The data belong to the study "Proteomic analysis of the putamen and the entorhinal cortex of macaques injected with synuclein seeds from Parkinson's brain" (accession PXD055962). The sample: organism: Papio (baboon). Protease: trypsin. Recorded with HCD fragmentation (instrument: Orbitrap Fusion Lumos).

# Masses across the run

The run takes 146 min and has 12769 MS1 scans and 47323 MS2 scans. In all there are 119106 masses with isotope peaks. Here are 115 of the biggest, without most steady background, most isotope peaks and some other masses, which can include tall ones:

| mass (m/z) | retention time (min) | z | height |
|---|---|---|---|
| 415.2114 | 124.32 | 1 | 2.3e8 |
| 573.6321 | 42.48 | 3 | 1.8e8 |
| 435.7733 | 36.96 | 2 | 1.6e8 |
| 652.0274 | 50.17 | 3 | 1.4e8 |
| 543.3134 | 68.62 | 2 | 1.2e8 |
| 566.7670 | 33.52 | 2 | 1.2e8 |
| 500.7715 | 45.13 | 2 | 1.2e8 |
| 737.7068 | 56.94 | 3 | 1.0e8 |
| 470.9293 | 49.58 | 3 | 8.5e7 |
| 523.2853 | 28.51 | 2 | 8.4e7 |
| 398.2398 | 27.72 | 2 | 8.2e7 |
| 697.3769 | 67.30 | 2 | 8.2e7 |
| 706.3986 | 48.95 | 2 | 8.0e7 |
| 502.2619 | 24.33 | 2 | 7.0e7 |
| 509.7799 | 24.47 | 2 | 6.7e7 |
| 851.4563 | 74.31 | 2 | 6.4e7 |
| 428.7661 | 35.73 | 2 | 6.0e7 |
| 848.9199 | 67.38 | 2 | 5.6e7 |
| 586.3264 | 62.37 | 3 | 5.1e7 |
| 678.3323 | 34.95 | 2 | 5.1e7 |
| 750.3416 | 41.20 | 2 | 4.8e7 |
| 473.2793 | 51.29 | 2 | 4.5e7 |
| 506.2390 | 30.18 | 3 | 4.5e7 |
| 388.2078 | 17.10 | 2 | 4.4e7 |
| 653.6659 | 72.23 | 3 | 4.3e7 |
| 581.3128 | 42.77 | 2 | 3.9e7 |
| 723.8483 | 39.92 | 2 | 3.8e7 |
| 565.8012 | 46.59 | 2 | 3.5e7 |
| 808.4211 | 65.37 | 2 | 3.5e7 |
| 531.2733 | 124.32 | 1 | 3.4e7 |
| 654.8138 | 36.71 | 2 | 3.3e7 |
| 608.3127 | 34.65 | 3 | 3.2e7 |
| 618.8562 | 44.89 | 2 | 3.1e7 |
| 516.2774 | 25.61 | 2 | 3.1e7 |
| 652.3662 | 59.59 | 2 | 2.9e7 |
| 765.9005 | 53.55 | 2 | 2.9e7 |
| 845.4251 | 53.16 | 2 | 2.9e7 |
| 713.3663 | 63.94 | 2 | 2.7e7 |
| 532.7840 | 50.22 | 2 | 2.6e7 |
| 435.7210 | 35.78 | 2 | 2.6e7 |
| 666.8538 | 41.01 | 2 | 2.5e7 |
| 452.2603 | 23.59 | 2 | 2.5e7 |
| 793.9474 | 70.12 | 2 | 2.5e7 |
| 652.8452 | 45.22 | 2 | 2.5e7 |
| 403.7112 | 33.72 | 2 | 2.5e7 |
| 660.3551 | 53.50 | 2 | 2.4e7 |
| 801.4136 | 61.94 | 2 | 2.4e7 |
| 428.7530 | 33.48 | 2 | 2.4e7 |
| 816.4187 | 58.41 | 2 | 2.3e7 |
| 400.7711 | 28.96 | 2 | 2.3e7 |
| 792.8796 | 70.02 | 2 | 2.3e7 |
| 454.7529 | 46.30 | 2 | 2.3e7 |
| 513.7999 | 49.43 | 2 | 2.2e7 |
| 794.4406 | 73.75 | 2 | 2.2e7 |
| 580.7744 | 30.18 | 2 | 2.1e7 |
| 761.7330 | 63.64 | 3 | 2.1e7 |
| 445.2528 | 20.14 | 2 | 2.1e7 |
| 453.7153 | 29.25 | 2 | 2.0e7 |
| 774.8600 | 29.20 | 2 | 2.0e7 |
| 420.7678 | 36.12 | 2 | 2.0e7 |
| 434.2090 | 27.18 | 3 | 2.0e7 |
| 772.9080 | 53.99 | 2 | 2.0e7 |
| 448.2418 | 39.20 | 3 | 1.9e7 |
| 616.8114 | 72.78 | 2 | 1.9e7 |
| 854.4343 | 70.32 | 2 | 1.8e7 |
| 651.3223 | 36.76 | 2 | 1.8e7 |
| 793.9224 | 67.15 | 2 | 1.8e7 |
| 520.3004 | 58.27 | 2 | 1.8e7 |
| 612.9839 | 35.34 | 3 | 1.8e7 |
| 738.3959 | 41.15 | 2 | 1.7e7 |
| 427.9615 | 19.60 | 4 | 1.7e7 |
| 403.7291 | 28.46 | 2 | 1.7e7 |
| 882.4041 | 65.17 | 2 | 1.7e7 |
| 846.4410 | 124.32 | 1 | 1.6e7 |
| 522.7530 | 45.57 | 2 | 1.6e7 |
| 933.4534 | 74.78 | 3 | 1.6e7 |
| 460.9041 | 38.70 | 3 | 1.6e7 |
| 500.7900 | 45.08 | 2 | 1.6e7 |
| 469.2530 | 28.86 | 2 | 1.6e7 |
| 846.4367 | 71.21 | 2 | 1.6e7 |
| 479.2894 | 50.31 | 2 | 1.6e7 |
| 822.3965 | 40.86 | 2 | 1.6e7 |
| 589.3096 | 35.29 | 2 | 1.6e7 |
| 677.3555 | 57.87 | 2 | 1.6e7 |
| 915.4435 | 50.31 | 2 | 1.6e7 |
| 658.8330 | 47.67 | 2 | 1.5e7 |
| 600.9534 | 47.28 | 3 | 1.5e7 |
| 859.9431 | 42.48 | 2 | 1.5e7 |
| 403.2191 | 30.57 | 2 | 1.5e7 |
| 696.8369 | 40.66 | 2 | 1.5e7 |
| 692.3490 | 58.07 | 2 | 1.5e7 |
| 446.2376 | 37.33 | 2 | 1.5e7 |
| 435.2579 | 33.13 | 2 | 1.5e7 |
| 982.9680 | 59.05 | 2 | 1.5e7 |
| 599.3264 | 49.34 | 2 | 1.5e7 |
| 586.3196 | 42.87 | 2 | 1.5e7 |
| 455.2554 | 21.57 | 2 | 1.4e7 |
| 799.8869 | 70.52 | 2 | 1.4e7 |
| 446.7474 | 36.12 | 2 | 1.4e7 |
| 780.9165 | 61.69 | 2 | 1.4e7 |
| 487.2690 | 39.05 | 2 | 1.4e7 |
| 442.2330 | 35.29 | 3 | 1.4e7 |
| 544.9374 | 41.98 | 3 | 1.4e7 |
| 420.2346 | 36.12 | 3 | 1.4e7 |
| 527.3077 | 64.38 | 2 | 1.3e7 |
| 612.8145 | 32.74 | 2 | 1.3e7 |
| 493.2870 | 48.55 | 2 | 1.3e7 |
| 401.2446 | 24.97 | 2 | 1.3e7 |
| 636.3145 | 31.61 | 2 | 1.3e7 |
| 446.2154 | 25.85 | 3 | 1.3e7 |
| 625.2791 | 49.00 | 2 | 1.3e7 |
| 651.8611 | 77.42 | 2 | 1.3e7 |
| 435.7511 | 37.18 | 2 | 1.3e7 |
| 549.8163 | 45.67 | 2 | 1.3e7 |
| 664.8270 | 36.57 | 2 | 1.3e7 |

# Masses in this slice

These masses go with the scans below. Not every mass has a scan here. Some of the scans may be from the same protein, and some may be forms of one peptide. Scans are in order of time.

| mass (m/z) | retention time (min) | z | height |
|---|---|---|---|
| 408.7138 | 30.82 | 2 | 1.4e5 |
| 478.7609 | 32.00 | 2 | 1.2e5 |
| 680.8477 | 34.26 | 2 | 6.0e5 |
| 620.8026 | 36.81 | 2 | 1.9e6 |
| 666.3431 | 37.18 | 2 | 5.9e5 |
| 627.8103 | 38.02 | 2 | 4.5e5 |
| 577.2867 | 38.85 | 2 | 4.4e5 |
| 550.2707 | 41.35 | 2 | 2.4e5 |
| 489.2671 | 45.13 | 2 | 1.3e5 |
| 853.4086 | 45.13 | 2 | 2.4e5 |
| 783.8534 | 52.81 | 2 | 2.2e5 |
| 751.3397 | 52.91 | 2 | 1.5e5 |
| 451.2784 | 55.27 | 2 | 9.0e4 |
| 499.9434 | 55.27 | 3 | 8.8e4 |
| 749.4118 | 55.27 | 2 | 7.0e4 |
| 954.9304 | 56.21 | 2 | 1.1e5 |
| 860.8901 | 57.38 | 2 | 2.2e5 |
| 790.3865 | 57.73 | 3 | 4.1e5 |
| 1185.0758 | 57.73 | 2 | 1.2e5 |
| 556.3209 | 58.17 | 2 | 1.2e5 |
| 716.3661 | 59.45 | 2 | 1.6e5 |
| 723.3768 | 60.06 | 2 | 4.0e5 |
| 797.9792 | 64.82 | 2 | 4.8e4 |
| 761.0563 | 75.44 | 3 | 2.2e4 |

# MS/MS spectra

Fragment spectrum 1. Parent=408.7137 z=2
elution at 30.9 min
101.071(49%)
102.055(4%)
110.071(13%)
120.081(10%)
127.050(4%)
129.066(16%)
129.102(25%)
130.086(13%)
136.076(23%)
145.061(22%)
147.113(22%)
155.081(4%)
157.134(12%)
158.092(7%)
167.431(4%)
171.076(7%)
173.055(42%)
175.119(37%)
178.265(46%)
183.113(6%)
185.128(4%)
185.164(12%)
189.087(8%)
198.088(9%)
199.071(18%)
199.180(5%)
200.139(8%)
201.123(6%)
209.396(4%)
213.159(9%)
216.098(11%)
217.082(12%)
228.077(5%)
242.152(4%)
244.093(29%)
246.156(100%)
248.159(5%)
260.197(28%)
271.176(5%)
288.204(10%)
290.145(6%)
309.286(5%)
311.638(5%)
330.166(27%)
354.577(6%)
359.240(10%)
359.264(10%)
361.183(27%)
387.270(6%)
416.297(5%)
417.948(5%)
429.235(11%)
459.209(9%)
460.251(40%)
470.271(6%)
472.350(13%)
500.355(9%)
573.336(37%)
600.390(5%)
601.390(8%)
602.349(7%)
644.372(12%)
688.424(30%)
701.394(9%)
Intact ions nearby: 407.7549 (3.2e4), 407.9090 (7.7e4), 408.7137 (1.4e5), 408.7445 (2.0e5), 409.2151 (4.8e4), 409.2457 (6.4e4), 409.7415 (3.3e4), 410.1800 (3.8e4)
Peptide: DGALLGDR
Assignment confidence: 0.99
Other contenders: nothing close
Protein: Eukaryotic translation initiation factor 4H (EIF4H, A0A096N2X1, Papio anubis)
Identified fragments: b2+ 173.055, y4+ 460.251, y5+ 573.336, y1+ 175.119, b3+ 244.093, a2+ 145.061, y6+ 644.372, a3+ 216.098, y7+ 701.394, y1-NH3+ 158.092, y2+ 290.145

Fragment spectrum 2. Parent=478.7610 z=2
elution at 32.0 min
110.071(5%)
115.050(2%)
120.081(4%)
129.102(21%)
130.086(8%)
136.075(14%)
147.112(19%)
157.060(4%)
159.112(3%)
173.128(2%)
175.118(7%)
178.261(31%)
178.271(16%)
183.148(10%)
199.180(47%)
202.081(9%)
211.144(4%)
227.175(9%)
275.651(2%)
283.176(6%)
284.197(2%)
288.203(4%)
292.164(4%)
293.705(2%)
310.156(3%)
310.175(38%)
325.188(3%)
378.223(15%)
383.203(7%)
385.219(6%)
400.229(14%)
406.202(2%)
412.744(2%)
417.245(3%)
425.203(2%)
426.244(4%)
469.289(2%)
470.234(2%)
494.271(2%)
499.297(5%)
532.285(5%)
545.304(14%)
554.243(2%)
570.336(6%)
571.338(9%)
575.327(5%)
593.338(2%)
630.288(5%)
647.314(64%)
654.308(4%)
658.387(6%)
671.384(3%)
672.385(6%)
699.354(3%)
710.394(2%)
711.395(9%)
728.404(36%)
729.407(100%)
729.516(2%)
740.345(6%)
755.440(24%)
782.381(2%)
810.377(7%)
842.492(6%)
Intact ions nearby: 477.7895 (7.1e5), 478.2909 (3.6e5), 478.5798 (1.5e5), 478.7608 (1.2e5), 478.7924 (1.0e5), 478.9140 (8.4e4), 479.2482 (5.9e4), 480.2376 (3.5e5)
Peptide: SNPIQEIR
Assignment confidence: 0.90
Other contenders: nothing close
Protein: Endoplasmic reticulum resident protein 44 (ERP44, A0A096P113, Papio anubis)
Identified fragments: y6+ 755.440, y6++ 378.223, y4+ 545.304, b2+ 202.081, y1+ 175.118, y5+ 658.387, y2+ 288.203, y7-H2O++ 426.244, y3+ 417.245
Looks chimeric with: LIGTAVPQR (2+), giving b2+ 227.175, b3+ 284.197, y3+ 400.229, y4+ 499.297, y5+ 570.336, y6+ 671.384, y7+ 728.404

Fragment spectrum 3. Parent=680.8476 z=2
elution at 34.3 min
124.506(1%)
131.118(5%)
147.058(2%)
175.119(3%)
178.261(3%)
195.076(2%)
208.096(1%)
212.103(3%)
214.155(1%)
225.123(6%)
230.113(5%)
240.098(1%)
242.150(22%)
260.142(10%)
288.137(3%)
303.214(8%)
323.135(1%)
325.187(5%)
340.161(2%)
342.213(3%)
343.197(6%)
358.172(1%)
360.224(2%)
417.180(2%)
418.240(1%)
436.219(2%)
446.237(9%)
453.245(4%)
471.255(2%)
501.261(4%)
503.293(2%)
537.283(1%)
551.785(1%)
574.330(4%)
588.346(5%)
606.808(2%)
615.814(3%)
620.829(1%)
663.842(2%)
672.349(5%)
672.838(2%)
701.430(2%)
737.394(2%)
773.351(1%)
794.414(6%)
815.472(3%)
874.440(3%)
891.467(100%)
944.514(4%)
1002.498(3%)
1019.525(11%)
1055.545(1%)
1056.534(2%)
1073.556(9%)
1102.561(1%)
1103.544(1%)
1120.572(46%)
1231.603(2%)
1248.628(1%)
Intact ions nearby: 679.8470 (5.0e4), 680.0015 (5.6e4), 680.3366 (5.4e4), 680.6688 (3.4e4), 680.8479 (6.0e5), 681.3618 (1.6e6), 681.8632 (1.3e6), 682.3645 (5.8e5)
Peptide: C(pam)LEENLGIDKR
Assignment confidence: 0.70
Other contenders: nothing close
Protein: Amino acid transporter (SLC1A2, A0A2I3LZQ5, Papio anubis), if the peptide is right
Identified fragments: a2+ 260.142, y9+ 1073.556, y2+ 303.214, y5+ 588.346, y8+ 944.514, y7+ 815.472, b2+ 288.137, y1+ 175.119, y6-H2O++ 342.213, b3+ 417.180, y6+ 701.430, a1+ 147.058, y9-NH3+ 1056.534, y3+ 418.240, b6+ 773.351, y9++ 537.283, y9-H2O+ 1055.545

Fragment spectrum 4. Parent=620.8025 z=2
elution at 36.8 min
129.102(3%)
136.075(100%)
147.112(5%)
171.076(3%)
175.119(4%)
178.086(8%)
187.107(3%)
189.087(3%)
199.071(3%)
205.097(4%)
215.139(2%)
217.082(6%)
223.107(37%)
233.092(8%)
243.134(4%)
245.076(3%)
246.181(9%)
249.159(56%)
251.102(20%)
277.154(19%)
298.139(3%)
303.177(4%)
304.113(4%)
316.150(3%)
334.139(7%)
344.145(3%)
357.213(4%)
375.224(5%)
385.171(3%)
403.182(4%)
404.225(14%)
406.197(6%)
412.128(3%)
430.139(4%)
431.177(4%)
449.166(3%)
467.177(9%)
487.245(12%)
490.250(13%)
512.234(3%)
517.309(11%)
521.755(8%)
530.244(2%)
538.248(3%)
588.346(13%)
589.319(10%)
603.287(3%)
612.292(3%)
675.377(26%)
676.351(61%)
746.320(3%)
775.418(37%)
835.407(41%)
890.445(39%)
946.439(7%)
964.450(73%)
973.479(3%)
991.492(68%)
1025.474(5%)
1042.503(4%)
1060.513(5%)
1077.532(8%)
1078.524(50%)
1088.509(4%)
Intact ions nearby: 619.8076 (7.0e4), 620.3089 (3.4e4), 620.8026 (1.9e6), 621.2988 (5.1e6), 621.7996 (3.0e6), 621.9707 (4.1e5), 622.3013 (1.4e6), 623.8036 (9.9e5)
Peptide: YLEC(cam)SALTQR
Assignment confidence: 0.99
Other contenders: nothing close
Protein: small monomeric GTPase (RAC1, A0A096N159, Papio anubis)
Identified fragments: imm Y 136.075, y8+ 964.450, a2+ 249.159, y7+ 835.407, y6+ 675.377, b2+ 277.154, y3+ 404.225, y5+ 588.346, y4+ 517.309, y9+ 1077.532, y8-H2O+ 946.439, b3+ 406.197, y9-NH3+ 1060.513, y1+ 175.119, y2+ 303.177, int. LE 243.134, parent-NH3++ 612.292, int. LT 215.139
Looks chimeric with: YSTDVSVDEVK (2+), giving y1+ 147.112, y2+ 246.181, b2+ 251.102, y3+ 375.224, b4+ 467.177, y4+ 490.250, y5+ 589.319, y6+ 676.351, y7+ 775.418, y8+ 890.445, y9+ 991.492, y10+ 1078.524

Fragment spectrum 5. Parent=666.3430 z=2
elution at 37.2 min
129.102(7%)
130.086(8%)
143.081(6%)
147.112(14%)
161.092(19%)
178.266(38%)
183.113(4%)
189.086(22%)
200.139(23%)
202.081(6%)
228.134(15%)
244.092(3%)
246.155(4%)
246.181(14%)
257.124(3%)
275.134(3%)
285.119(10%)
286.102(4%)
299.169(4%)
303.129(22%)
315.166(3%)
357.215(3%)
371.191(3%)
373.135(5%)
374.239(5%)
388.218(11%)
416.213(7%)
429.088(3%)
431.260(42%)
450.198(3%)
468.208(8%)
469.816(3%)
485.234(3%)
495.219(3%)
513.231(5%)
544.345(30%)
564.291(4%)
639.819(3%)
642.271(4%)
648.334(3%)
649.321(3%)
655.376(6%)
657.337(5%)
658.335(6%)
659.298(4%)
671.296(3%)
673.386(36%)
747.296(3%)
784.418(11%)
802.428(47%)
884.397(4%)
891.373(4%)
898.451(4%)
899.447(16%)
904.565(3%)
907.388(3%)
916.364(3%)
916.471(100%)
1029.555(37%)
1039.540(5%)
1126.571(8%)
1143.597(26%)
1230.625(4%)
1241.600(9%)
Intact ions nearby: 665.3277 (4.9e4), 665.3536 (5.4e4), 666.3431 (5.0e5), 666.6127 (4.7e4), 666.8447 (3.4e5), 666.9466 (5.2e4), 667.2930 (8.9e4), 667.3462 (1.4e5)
Peptide: TSNLNEELGQVK
Assignment confidence: 0.99
Other contenders: nothing close
Protein: Phospholipid-transporting ATPase (ATP8A1, A0A2I3LYV0, Papio anubis)
Identified fragments: y8+ 916.471, y7+ 802.428, y4+ 431.260, y9+ 1029.555, y6+ 673.386, y5+ 544.345, y10+ 1143.597, int. NL-CO 200.139, b3+ 303.129, b2+ 189.086, a2+ 161.092, y8-NH3+ 899.447, int. NL 228.134, y1+ 147.112, y2+ 246.181, a4+ 388.218, y7-H2O+ 784.418, b3-H2O+ 285.119, y1-NH3+ 130.086, y10-NH3+ 1126.571, y1-H2O+ 129.102, b4+ 416.213, int. SN 202.081, y6-H2O+ 655.376, y3+ 374.239, parent-H2O++ 657.337, b5-NH3+ 513.231, int. NEE 373.135, y11+ 1230.625, b3-NH3+ 286.102, b6+ 659.298, b6-NH3+ 642.271, int. LGQ 299.169, b8-NH3+ 884.397, int. SNL 315.166, a3+ 275.134, int. NE 244.092, y3-NH3+ 357.215

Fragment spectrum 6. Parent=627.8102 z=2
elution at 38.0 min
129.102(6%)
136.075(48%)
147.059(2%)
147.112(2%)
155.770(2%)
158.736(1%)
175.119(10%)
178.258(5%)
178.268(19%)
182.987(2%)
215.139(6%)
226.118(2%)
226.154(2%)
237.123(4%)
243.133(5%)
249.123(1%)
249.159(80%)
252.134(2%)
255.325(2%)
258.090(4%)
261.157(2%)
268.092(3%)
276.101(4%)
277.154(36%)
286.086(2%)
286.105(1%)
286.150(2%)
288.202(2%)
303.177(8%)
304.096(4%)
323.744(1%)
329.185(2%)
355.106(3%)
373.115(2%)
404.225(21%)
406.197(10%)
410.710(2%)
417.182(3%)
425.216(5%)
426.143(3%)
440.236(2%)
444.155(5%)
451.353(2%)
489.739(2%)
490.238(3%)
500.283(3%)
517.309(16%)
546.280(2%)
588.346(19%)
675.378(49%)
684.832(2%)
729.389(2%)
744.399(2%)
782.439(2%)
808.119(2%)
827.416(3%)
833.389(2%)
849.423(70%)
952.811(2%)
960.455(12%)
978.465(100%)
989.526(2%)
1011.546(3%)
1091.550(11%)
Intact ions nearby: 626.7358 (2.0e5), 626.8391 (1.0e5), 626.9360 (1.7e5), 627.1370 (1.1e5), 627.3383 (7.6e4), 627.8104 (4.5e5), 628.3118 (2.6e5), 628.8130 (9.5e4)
Against scan 4, the neutral mass is about 14.02 Da heavier. The peaks in common include that scan's b2+, b3+, y1+, y2+, y3+, y4+, y5+ and y6+. Moved by the same mass: that scan's y7+ to 849.423, y8+ to 978.465, y9+ to 1091.550.
Peptide: YLEC(pam)SALTQR
Assignment confidence: 0.90
Other contenders: nothing close
Protein: small monomeric GTPase (RAC1, A0A096N159, Papio anubis)
Identified fragments: y8+ 978.465, a2+ 249.159, y7+ 849.423, y6+ 675.378, imm Y 136.075, b2+ 277.154, y3+ 404.225, y5+ 588.346, y4+ 517.309, y8-H2O+ 960.455, y9+ 1091.550, b3+ 406.197, y1+ 175.119, y2+ 303.177, int. LT 215.139, int. LE 243.133, y7++ 425.216, int. EC(pam)-CO 276.101, int. EC(pam) 304.096, int. LEC(pam) 417.182, y4-NH3+ 500.283, y6-H2O++ 329.185, y2-NH3+ 286.150, y8++ 489.739, y9++ 546.280, int. EC(pam)-H2O 286.086, b7-H2O+ 833.389

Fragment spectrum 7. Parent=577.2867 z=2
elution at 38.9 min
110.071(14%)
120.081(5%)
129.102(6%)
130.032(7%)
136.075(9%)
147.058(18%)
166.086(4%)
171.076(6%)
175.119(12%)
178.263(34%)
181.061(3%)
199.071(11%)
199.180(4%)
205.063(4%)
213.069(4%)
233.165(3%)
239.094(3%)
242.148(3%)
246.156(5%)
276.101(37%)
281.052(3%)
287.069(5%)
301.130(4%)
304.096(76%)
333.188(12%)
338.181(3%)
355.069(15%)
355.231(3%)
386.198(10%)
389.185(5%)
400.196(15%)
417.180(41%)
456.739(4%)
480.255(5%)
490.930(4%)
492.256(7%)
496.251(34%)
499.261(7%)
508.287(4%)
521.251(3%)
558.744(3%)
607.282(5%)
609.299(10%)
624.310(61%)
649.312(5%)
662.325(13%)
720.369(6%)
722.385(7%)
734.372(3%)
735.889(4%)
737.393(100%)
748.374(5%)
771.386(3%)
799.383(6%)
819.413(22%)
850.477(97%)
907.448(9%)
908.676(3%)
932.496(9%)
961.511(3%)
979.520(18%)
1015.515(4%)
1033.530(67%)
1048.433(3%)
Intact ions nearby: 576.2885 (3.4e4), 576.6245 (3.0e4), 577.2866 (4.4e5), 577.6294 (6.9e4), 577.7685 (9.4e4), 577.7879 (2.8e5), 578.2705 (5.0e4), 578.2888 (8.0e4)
Peptide: C(pam)EILQYSAR
Assignment confidence: 0.90
Other contenders: nothing close
Protein: NADH dehydrogenase [ubiquinone] 1 alpha subcomplex subunit 10, mitochondrial (NDUFA10, A0A096NPA4, Papio anubis)
Identified fragments: y6+ 737.393, y7+ 850.477, b2+ 304.096, y5+ 624.310, b3+ 417.180, a2+ 276.101, y4+ 496.251, y8+ 979.520, a1+ 147.058, y3+ 333.188, y1+ 175.119, imm Y 136.075, y6-NH3+ 720.369, y5-NH3+ 607.282, y2+ 246.156, a3+ 389.185, y8-H2O+ 961.511, int. LQ 242.148, int. ILQ 355.231

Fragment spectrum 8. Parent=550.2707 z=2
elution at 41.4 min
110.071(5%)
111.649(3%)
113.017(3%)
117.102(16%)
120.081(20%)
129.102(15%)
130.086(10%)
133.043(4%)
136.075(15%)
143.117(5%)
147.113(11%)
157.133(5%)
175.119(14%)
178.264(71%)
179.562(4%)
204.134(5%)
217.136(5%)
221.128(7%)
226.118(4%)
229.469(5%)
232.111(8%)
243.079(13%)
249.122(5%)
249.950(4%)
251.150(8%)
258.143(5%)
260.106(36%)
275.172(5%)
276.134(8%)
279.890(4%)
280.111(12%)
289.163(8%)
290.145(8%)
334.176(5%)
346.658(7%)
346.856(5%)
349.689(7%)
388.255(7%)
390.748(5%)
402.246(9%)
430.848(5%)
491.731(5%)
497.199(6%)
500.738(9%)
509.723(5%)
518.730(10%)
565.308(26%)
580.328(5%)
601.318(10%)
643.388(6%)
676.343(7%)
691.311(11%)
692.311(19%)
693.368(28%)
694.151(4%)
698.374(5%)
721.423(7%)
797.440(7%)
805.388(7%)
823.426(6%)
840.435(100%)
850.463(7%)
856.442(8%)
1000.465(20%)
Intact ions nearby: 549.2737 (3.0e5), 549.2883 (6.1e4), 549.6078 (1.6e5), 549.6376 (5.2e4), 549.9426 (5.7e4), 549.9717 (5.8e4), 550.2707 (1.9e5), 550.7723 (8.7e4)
Peptide: VC(cam)FQYINR
Assignment confidence: 0.99
Other contenders: nothing close
Protein: Protein-arginine deiminase (PADI2, A0A096MV57, Papio anubis)
Identified fragments: y6+ 840.435, b2+ 260.106, y5+ 693.368, y4+ 565.308, imm F 120.081, y7+ 1000.465, imm Y 136.075, y1+ 175.119, y3+ 402.246, y7++ 500.738, a2+ 232.111, y2+ 289.163, int. FQ 276.134, y5-NH3+ 676.343, imm C(cam) 133.043
Looks chimeric with: LKETEPVEAYVIQK (3+), giving y1+ 147.113, y2+ 275.172, y3+ 388.255, b5+ 601.318, b6+ 698.374, y6+ 721.423, b7+ 797.440, y7+ 850.463

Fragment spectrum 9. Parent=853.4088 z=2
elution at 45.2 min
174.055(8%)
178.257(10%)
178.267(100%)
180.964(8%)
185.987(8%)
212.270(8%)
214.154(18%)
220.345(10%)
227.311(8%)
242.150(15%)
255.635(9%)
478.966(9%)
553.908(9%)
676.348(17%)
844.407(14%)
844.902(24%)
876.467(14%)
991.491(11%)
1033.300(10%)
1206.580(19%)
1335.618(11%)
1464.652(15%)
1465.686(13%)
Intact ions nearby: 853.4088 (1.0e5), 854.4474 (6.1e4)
Peptide: QLEESQDSLSEELAK
Assignment confidence: 0.90
Other contenders: nothing close
Protein: Kinesin-like protein (KIF5C, A0A2I3MTQ7, Papio anubis)
Identified fragments: parent-NH3++ 844.902, y11+ 1206.580, a2+ 214.154, y6+ 676.348, b2+ 242.150, y13+ 1464.652, y8+ 876.467, parent-H2O++ 844.407, y12+ 1335.618, y9+ 991.491

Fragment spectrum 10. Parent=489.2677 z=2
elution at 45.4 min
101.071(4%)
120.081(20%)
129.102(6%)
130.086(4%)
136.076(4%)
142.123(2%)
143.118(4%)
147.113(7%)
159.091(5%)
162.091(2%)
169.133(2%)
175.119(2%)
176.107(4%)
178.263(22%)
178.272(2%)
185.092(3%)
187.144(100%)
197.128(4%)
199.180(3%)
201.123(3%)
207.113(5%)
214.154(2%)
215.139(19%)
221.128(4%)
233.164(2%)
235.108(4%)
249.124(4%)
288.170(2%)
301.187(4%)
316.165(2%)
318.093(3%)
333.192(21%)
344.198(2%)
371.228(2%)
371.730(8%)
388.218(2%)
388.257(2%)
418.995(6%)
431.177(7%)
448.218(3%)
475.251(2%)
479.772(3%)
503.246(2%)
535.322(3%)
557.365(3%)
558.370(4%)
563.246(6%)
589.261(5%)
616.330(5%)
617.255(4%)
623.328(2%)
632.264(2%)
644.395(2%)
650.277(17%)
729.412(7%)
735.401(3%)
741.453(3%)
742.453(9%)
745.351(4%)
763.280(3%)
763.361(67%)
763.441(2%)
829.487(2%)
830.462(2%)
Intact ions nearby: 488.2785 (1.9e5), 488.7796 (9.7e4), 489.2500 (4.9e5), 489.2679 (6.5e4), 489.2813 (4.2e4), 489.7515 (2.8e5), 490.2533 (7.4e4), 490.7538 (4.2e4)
Peptide: FTILDSPGK
Assignment confidence: 0.90
Other contenders: nothing close
Protein: UDP-glucose ceramide glucosyltransferase-like 1 (UGGT1, A0A096N0Q5, Papio anubis)
Identified fragments: imm F 120.081, y7+ 729.412, y1+ 147.113, y1-H2O+ 129.102, y6+ 616.330, b2+ 249.124, a2+ 221.128, y1-NH3+ 130.086, y3+ 301.187, y5+ 503.246, y8+ 830.462, b3-H2O+ 344.198, y4+ 388.218
Looks chimeric with: TILSDDWK (2+), giving b2+ 215.139, y2+ 333.192, y3+ 448.218, y4+ 563.246, y5+ 650.277, y6+ 763.361

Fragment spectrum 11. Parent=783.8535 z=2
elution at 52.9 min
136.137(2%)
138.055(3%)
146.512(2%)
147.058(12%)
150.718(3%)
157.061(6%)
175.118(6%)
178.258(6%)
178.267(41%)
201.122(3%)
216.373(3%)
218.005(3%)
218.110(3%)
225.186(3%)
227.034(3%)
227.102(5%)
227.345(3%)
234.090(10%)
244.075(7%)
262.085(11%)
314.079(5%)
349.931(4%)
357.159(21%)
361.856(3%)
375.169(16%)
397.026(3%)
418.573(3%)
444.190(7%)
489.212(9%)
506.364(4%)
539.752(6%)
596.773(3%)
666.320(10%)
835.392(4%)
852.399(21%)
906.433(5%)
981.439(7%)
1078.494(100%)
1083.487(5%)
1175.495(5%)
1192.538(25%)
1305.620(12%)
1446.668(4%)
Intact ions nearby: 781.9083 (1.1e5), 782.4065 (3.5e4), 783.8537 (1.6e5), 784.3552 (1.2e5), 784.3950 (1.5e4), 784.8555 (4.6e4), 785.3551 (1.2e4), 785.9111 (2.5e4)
Peptide: C(pam)SLNPEWNETFR
Assignment confidence: 0.70
Other contenders: nothing close
Protein: Protein kinase C (PRKCB, A0A8I5MXX9, Papio anubis), if the peptide is right
Identified fragments: y8+ 1078.494, y9+ 1192.538, y6+ 852.399, b3-H2O+ 357.159, b3+ 375.169, y10+ 1305.620, a1+ 147.058, b2+ 262.085, y5+ 666.320, a2+ 234.090, b4+ 489.212, b2-H2O+ 244.075, y7+ 981.439, y1+ 175.118, y8++ 539.752, int. PE 227.102, y9++ 596.773, int. SL 201.122

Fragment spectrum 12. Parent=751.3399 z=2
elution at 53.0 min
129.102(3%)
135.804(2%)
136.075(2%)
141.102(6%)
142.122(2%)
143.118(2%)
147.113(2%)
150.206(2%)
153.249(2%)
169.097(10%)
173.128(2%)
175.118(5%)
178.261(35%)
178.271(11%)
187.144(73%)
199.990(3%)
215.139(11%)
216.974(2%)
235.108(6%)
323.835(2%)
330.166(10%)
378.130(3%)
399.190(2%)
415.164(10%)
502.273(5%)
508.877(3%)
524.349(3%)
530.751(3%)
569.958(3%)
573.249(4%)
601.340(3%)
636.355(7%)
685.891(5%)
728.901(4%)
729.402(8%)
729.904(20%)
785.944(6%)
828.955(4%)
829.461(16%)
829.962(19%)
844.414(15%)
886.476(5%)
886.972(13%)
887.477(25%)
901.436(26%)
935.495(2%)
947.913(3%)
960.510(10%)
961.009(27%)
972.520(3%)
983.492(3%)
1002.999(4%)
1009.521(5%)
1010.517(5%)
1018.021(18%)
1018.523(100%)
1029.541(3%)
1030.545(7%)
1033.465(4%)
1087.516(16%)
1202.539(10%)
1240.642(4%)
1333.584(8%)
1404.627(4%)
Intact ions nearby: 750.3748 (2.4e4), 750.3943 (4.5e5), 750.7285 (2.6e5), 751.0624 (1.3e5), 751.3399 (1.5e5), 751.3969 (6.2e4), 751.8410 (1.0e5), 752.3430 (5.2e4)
Peptide: PAMDWGPSLEENR
Assignment confidence: 0.99
Other contenders: nothing close
Protein: Transporter (SLC6A7, A0A2I3ME54, Papio anubis)
Identified fragments: y8+ 901.436, y9+ 1087.516, y7+ 844.414, y10+ 1202.539, b4+ 415.164, b2+ 169.097, y11+ 1333.584, a2+ 141.102, y1+ 175.118, y12+ 1404.627

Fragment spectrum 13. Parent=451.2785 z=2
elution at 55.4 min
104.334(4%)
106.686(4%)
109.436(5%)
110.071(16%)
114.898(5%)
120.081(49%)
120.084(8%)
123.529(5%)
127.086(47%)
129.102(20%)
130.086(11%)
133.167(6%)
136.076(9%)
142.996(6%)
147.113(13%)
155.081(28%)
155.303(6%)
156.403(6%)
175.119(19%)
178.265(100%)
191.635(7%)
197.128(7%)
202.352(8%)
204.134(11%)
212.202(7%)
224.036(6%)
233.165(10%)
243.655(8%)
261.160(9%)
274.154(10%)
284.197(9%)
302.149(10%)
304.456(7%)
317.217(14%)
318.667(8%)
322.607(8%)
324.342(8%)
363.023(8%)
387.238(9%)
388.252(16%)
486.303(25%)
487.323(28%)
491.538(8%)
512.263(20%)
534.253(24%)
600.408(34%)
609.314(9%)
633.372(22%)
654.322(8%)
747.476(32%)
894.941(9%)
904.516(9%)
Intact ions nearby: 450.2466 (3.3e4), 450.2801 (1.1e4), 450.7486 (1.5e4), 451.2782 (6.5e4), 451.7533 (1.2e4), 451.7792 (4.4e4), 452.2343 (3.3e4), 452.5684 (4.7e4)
Peptide: GPFLVALGK
Assignment confidence: 0.99
Other contenders: nothing close
Protein: PDZ and LIM domain 5 (A0A2I3NAV0, Papio anubis)
Identified fragments: imm F 120.081, a2+ 127.086, y6+ 600.408, y7+ 747.476, b2+ 155.081, y5+ 487.323, y1-H2O+ 129.102, y4+ 388.252, y3+ 317.217, y1+ 147.113, y2+ 204.134, y1-NH3+ 130.086, b3+ 302.149, a3+ 274.154, int. LVA 284.197

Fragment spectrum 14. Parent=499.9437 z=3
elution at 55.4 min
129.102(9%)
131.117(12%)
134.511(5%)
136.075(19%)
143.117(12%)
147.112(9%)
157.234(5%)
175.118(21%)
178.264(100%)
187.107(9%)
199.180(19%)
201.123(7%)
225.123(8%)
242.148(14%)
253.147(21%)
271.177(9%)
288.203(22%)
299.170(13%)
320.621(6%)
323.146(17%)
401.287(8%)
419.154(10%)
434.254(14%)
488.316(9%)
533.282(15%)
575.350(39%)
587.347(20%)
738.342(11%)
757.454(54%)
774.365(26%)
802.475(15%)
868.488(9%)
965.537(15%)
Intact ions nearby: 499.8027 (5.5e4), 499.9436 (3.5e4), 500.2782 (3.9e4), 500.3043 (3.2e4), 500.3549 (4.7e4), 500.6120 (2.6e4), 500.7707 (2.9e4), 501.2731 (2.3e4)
Peptide: HGQPIYNISSLLR
Assignment confidence: 0.99
Other contenders: nothing close
Protein: RAD21 cohesin complex component like 1 (RAD21L1, A0A096NV48, Papio anubis)
Identified fragments: y5+ 575.350, y2+ 288.203, y1+ 175.118, imm Y 136.075, b3+ 323.146, b5+ 533.282, y8+ 965.537, y7+ 802.475, y2-NH3+ 271.177, y4+ 488.316, y3+ 401.287

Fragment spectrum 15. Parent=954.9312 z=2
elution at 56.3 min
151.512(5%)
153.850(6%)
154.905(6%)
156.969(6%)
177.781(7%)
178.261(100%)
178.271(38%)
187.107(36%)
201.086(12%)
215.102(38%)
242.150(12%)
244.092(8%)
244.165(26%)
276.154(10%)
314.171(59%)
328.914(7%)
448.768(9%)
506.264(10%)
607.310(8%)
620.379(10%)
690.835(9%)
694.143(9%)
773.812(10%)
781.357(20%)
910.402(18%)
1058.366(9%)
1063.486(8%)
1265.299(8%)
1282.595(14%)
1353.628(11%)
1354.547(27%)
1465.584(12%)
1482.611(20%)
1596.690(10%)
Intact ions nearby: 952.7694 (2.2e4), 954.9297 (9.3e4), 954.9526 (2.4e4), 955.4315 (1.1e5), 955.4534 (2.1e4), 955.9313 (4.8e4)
Peptide: DVVIQDDDVEC(pam)TMVEK
Assignment confidence: 0.90
Other contenders: nothing close
Protein: Protein kinase C (PRKCB, A0A8I5MXX9, Papio anubis)
Identified fragments: b3+ 314.171, b2+ 215.102, a2+ 187.107, y11+ 1354.547, y12+ 1482.611, y6+ 781.357, y7+ 910.402, y12-NH3+ 1465.584, int. IQ 242.150, y2+ 276.154, y4+ 506.264, y5+ 607.310, int. QD 244.092

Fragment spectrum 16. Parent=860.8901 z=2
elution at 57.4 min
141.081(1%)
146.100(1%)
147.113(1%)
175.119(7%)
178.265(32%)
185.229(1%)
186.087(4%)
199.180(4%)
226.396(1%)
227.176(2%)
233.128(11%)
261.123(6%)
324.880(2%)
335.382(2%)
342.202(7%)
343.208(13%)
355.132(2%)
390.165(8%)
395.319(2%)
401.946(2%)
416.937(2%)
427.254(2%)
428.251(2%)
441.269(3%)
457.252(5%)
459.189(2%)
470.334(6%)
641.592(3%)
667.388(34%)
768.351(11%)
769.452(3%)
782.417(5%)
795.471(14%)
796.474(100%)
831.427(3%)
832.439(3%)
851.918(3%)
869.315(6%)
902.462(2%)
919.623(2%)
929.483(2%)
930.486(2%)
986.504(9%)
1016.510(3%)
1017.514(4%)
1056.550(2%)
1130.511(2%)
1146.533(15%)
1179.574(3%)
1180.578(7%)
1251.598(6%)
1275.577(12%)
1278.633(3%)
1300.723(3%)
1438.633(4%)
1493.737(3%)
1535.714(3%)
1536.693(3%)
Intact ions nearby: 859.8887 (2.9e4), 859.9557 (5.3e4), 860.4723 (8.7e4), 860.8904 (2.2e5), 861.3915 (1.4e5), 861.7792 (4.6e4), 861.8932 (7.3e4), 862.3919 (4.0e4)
Peptide: ANPYEC(cam)GFDPLNPAR
Assignment confidence: 0.99
Other contenders: nothing close
Protein: NADH-ubiquinone oxidoreductase chain 3 (ND3, K9MVI1, Papio anubis)
Identified fragments: y6+ 667.388, y10+ 1146.533, y3+ 343.208, y11+ 1275.577, y13++ 768.351, y9+ 986.504, int. PYE 390.165, y1+ 175.119, y7+ 782.417, y4+ 457.252, y12+ 1438.633, b2+ 186.087, y8+ 929.483

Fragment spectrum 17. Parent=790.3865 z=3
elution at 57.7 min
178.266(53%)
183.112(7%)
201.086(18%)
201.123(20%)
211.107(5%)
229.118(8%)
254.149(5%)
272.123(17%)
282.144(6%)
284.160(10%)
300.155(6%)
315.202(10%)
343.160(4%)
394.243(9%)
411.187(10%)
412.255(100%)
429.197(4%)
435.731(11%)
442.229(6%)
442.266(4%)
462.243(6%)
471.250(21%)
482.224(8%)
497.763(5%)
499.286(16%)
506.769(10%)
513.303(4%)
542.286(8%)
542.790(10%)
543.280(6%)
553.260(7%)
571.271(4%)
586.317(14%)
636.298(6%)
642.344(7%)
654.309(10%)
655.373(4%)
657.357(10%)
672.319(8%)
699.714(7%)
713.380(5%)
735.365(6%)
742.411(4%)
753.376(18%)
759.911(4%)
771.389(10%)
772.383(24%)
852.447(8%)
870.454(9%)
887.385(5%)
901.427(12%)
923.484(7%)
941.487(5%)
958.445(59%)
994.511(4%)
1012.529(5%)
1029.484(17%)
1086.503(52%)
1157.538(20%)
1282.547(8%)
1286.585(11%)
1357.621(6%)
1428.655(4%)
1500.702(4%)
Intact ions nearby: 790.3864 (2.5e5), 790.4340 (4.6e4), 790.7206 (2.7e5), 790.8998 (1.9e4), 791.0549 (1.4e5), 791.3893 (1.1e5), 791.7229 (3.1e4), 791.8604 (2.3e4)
Peptide: EVAEAATVVAAAEAGAGEDASSPPAK
Assignment confidence: 0.99
Other contenders: nothing close
Protein: Synaptic vesicle membrane protein VAT-1 homolog (VAT1, A0A096P5X1, Papio anubis)
Identified fragments: y4+ 412.255, y10+ 958.445, y12+ 1086.503, y8+ 772.383, a2+ 201.123, y13+ 1157.538, b8-H2O+ 753.376, int. AE 201.086, y11+ 1029.484, int. AEA 272.123, y5+ 499.286, y6+ 586.317, y9+ 901.427, y14+ 1286.585, y3+ 315.202, y7+ 657.357, b4-H2O+ 411.187, b8+ 771.389, b7-H2O+ 654.309, y4-H2O+ 394.243, b9+ 870.454, b2+ 229.118, b5-H2O+ 482.224, b7+ 672.319, b9-H2O+ 852.447, b6-H2O+ 553.260, b10-H2O+ 923.484, b3-H2O+ 282.144, a6+ 543.280, b3+ 300.155, y15+ 1357.621, b10+ 941.487, b2-H2O+ 211.107, b11+ 1012.529, b11-H2O+ 994.511, int. AEAA 343.160, y16+ 1428.655, b4+ 429.197, b6+ 571.271

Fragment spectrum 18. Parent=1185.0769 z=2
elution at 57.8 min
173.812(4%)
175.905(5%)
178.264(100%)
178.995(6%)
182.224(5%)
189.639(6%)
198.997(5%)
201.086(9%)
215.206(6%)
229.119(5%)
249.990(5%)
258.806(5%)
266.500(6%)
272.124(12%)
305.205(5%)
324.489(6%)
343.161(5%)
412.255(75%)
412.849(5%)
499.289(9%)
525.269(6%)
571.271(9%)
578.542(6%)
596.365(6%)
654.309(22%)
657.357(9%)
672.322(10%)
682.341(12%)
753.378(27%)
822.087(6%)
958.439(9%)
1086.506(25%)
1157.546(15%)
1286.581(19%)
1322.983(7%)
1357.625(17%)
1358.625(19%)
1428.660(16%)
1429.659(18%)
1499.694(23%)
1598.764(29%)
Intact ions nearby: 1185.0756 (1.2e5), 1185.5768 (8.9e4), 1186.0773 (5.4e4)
The same neutral mass as scan 17, in a different charge state and at about the same time. Recurring here: scan 17's y5+, y7+, y10+, y12+, y13+, y14+, y15+ and y16+.
Peptide: EVAEAATVVAAAEAGAGEDASSPPAK
Assignment confidence: 0.99
Other contenders: nothing close
Protein: Synaptic vesicle membrane protein VAT-1 homolog (VAT1, A0A096P5X1, Papio anubis)
Identified fragments: y4+ 412.255, y18+ 1598.764, b8-H2O+ 753.378, y12+ 1086.506, y17+ 1499.694, b7-H2O+ 654.309, y14+ 1286.581, y15+ M+1 1358.625, y16+ M+1 1429.659, y15+ 1357.625, y16+ 1428.660, y13+ 1157.546, int. AEA 272.124, b7+ 672.322, y10+ 958.439, y7+ 657.357, y5+ 499.289, int. AE 201.086, b6+ 571.271, int. AEAA 343.161, b2+ 229.119

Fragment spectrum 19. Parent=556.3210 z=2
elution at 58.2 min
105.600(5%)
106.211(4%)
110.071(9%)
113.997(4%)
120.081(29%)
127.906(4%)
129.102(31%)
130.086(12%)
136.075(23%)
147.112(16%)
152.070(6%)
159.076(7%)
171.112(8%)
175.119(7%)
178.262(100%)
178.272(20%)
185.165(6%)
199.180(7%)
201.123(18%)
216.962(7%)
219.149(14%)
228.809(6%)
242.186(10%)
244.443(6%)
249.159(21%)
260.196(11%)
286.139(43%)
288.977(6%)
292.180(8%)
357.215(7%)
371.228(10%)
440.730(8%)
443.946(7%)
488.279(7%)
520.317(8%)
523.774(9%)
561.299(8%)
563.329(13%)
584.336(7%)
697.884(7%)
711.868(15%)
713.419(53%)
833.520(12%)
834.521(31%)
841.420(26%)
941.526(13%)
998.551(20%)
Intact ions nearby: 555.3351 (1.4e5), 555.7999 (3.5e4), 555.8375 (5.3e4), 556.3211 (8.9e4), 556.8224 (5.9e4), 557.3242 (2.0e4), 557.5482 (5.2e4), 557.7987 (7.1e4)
Peptide: LGDLPDIQIK
Assignment confidence: 0.99
Other contenders: nothing close
Protein: DNA-dependent protein kinase catalytic subunit (PRKDC, A0A096NQQ5, Papio anubis)
Identified fragments: y6+ 713.419, b3+ 286.139, y1-H2O+ 129.102, y9+ 998.551, y1+ 147.112, y8+ 941.526, y1-NH3+ 130.086, y2+ 260.196, y3-NH3+ 371.228, y2-H2O+ 242.186, b2+ 171.112, y6++ 357.215

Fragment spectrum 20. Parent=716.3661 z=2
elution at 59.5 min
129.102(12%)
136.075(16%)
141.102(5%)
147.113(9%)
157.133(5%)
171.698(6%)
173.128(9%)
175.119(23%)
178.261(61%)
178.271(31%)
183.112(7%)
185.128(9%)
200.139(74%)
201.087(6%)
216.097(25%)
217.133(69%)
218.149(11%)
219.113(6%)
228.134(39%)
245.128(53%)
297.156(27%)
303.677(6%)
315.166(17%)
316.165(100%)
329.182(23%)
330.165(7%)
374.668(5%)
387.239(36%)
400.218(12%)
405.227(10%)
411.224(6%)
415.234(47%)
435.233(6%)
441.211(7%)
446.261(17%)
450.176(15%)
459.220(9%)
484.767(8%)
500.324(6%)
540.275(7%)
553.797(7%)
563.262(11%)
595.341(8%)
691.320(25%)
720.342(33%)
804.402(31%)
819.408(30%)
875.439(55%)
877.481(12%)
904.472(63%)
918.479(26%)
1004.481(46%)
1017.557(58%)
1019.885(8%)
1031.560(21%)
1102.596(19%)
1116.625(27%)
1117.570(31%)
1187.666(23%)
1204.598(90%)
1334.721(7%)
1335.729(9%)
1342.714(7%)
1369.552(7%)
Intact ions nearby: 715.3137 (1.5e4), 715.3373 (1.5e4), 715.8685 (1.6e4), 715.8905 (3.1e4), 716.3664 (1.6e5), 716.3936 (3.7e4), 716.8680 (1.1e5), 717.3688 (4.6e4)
Peptide: NLSLEAIQLC(cam)DR
Assignment confidence: 0.99
Other contenders: nothing close
Protein: Phytanoyl-CoA 2-hydroxylase interacting protein like (PHYHIPL, A0A096P572, Papio anubis)
Identified fragments: y10+ 1204.598, a2+ 200.139, y7+ 875.439, y8+ 1004.481, b2+ 228.134, y9+ 1117.570, y6+ 804.402, b3-H2O+ 297.156, y5+ 691.320, y1+ 175.119, b3+ 315.166, y3+ 450.176, y4+ 563.262, int. SLE 330.165, b4-NH3+ 411.224

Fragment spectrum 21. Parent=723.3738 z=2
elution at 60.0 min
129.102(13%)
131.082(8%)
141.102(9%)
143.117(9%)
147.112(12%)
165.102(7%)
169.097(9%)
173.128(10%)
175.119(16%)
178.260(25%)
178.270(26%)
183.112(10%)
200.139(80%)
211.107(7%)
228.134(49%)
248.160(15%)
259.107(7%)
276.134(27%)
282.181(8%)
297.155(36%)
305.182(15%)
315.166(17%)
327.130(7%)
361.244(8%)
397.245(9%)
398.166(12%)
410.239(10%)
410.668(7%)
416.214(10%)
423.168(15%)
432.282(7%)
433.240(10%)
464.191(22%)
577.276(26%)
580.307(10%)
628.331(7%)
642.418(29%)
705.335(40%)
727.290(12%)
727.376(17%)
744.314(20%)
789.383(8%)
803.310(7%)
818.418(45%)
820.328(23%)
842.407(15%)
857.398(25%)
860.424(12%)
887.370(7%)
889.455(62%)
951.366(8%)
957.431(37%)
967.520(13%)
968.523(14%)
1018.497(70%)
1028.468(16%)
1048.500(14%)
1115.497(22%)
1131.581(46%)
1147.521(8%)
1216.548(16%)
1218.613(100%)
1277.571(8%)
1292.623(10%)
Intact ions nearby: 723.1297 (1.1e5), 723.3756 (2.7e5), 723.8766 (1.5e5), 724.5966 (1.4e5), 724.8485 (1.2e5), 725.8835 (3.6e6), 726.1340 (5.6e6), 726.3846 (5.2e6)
Relative to scan 20, this peptide measures about 14.02 Da heavier. The peaks in common include that scan's b2+, b3+ and y1+. Shifted by that mass: scan 20's y3+ to 464.191, y4+ to 577.276, y5+ to 705.335, y6+ to 818.418, y7+ to 889.455.
Peptide: NLSLEAIQLC(pam)DR
Assignment confidence: 0.75
Other contenders: nothing close
Protein: Phytanoyl-CoA 2-hydroxylase interacting protein like (PHYHIPL, A0A096P572, Papio anubis), if the peptide is right
Identified fragments: y10+ 1218.613, a2+ 200.139, y8+ 1018.497, y7+ 889.455, b2+ 228.134, y9+ 1131.581, y6+ 818.418, y5+ 705.335, b3-H2O+ 297.155, y4+ 577.276, y3+ 464.191, b3+ 315.166, y1+ 175.119, b4-H2O+ 410.239, b6+ 628.331, b2-NH3+ 211.107

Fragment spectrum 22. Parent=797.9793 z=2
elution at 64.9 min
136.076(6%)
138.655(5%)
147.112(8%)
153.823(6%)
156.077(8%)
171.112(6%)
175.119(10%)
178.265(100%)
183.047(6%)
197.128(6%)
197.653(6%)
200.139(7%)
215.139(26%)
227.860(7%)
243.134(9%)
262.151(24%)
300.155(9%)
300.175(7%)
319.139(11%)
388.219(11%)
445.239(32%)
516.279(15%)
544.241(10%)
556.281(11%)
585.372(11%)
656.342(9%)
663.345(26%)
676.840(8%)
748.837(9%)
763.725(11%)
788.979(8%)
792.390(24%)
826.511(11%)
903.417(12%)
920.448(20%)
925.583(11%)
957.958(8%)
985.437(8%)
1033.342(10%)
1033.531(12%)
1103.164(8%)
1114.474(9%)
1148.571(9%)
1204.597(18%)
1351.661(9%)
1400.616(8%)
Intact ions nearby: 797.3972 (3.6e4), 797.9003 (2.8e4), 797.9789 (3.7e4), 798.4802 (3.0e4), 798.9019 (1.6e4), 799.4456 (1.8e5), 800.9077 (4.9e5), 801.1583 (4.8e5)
Peptide: AVEVATVVIQPTVLR
Assignment confidence: 0.90
Other contenders: nothing close
Protein: Prostaglandin F2 receptor negative regulator (PTGFRN, A0A096MMI8, Papio anubis)
Identified fragments: y7+ 826.511, y5+ 585.372, y8+ 925.583, y1+ 175.119, b3+ 300.155, parent-H2O++ 788.979, b2+ 171.112
Looks chimeric with: ELFGNLQEFAGPSGK (2+), giving y1+ 147.112, b2+ 243.134, y4+ 388.219, y5+ 445.239, y6+ 516.279, y7+ 663.345, y8+ 792.390, y9+ 920.448, y10+ 1033.531, y12+ 1204.597, y13+ 1351.661

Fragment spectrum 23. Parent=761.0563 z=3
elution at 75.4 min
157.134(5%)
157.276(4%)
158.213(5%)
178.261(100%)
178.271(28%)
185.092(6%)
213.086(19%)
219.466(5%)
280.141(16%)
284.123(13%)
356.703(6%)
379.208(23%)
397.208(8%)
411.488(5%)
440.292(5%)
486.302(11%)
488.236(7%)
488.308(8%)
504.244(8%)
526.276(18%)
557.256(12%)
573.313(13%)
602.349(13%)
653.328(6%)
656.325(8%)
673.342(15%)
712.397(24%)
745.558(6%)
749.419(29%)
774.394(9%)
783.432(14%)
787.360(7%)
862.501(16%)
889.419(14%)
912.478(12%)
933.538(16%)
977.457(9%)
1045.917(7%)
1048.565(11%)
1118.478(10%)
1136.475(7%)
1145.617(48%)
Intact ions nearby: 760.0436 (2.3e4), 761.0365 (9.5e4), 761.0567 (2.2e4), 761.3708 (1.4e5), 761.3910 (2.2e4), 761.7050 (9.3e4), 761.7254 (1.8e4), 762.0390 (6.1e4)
Peptide: DPSSAVVVTVGDELEAPEPITR
Assignment confidence: 0.90
Other contenders: nothing close
Protein: RAD21 cohesin complex component like 1 (RAD21L1, A0A096NV48, Papio anubis)
Identified fragments: y6+ 712.397, b2+ 213.086, y7+ 783.432, y8+ 912.478, b6+ 557.256, y4+ 486.302, b7+ 656.325, y6++ 356.703, a2+ 185.092
Looks chimeric with: AAHVFFTDSC(cam)PDALFNELVK (3+), giving b3+ 280.141, b4+ 379.208, y4+ 488.308, b5+ 526.276, y5+ 602.349, b6+ 673.342, y6+ 749.419, b7+ 774.394, y7+ 862.501, b8+ 889.419, y8+ 933.538, y9+ 1048.565, b10+ 1136.475, y10+ 1145.617

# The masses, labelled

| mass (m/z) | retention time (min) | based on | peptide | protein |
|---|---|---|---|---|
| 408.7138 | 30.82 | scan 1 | DGALLGDR | EIF4H |
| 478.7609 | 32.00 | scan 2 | SNPIQEIR | ERP44 |
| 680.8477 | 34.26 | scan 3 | C(pam)LEENLGIDKR (uncertain) | SLC1A2, if the peptide is right |
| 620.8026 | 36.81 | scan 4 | YLEC(cam)SALTQR | RAC1 |
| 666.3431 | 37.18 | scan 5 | TSNLNEELGQVK | ATP8A1 |
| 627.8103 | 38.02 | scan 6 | YLEC(pam)SALTQR | RAC1 |
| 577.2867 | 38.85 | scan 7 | C(pam)EILQYSAR | NDUFA10 |
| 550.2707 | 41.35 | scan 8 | VC(cam)FQYINR | PADI2 |
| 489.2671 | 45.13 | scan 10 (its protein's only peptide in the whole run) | FTILDSPGK | UGGT1 (rests on one peptide) |
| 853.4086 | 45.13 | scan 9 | QLEESQDSLSEELAK | KIF5C |
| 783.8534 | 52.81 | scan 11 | C(pam)SLNPEWNETFR (uncertain) | PRKCB, if the peptide is right |
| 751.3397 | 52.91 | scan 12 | PAMDWGPSLEENR | SLC6A7 |
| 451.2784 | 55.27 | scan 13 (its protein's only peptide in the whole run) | GPFLVALGK | PDZ and LIM domain 5 (A0A2I3NAV0) (rests on one peptide) |
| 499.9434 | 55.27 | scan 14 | HGQPIYNISSLLR | RAD21L1 |
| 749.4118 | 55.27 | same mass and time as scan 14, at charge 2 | HGQPIYNISSLLR | RAD21L1 |
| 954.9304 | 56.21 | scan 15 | DVVIQDDDVEC(pam)TMVEK | PRKCB |
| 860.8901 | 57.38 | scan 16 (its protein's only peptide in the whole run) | ANPYEC(cam)GFDPLNPAR | ND3 (rests on one peptide) |
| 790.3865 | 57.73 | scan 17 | EVAEAATVVAAAEAGAGEDASSPPAK | VAT1 |
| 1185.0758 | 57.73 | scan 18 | EVAEAATVVAAAEAGAGEDASSPPAK | VAT1 |
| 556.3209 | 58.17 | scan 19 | LGDLPDIQIK | PRKDC |
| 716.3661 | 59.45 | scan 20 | NLSLEAIQLC(cam)DR | PHYHIPL |
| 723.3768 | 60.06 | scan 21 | NLSLEAIQLC(pam)DR (uncertain) | PHYHIPL, if the peptide is right |
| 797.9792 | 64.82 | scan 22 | AVEVATVVIQPTVLR | PTGFRN |
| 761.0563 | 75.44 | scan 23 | DPSSAVVVTVGDELEAPEPITR | RAD21L1 |

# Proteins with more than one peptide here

- Scans 14 and 23: 2 peptides of RAD21 cohesin complex component like 1 (RAD21L1, A0A096NV48, Papio anubis). These scans cover residues 360-381 and 450-462 of its 494 residues.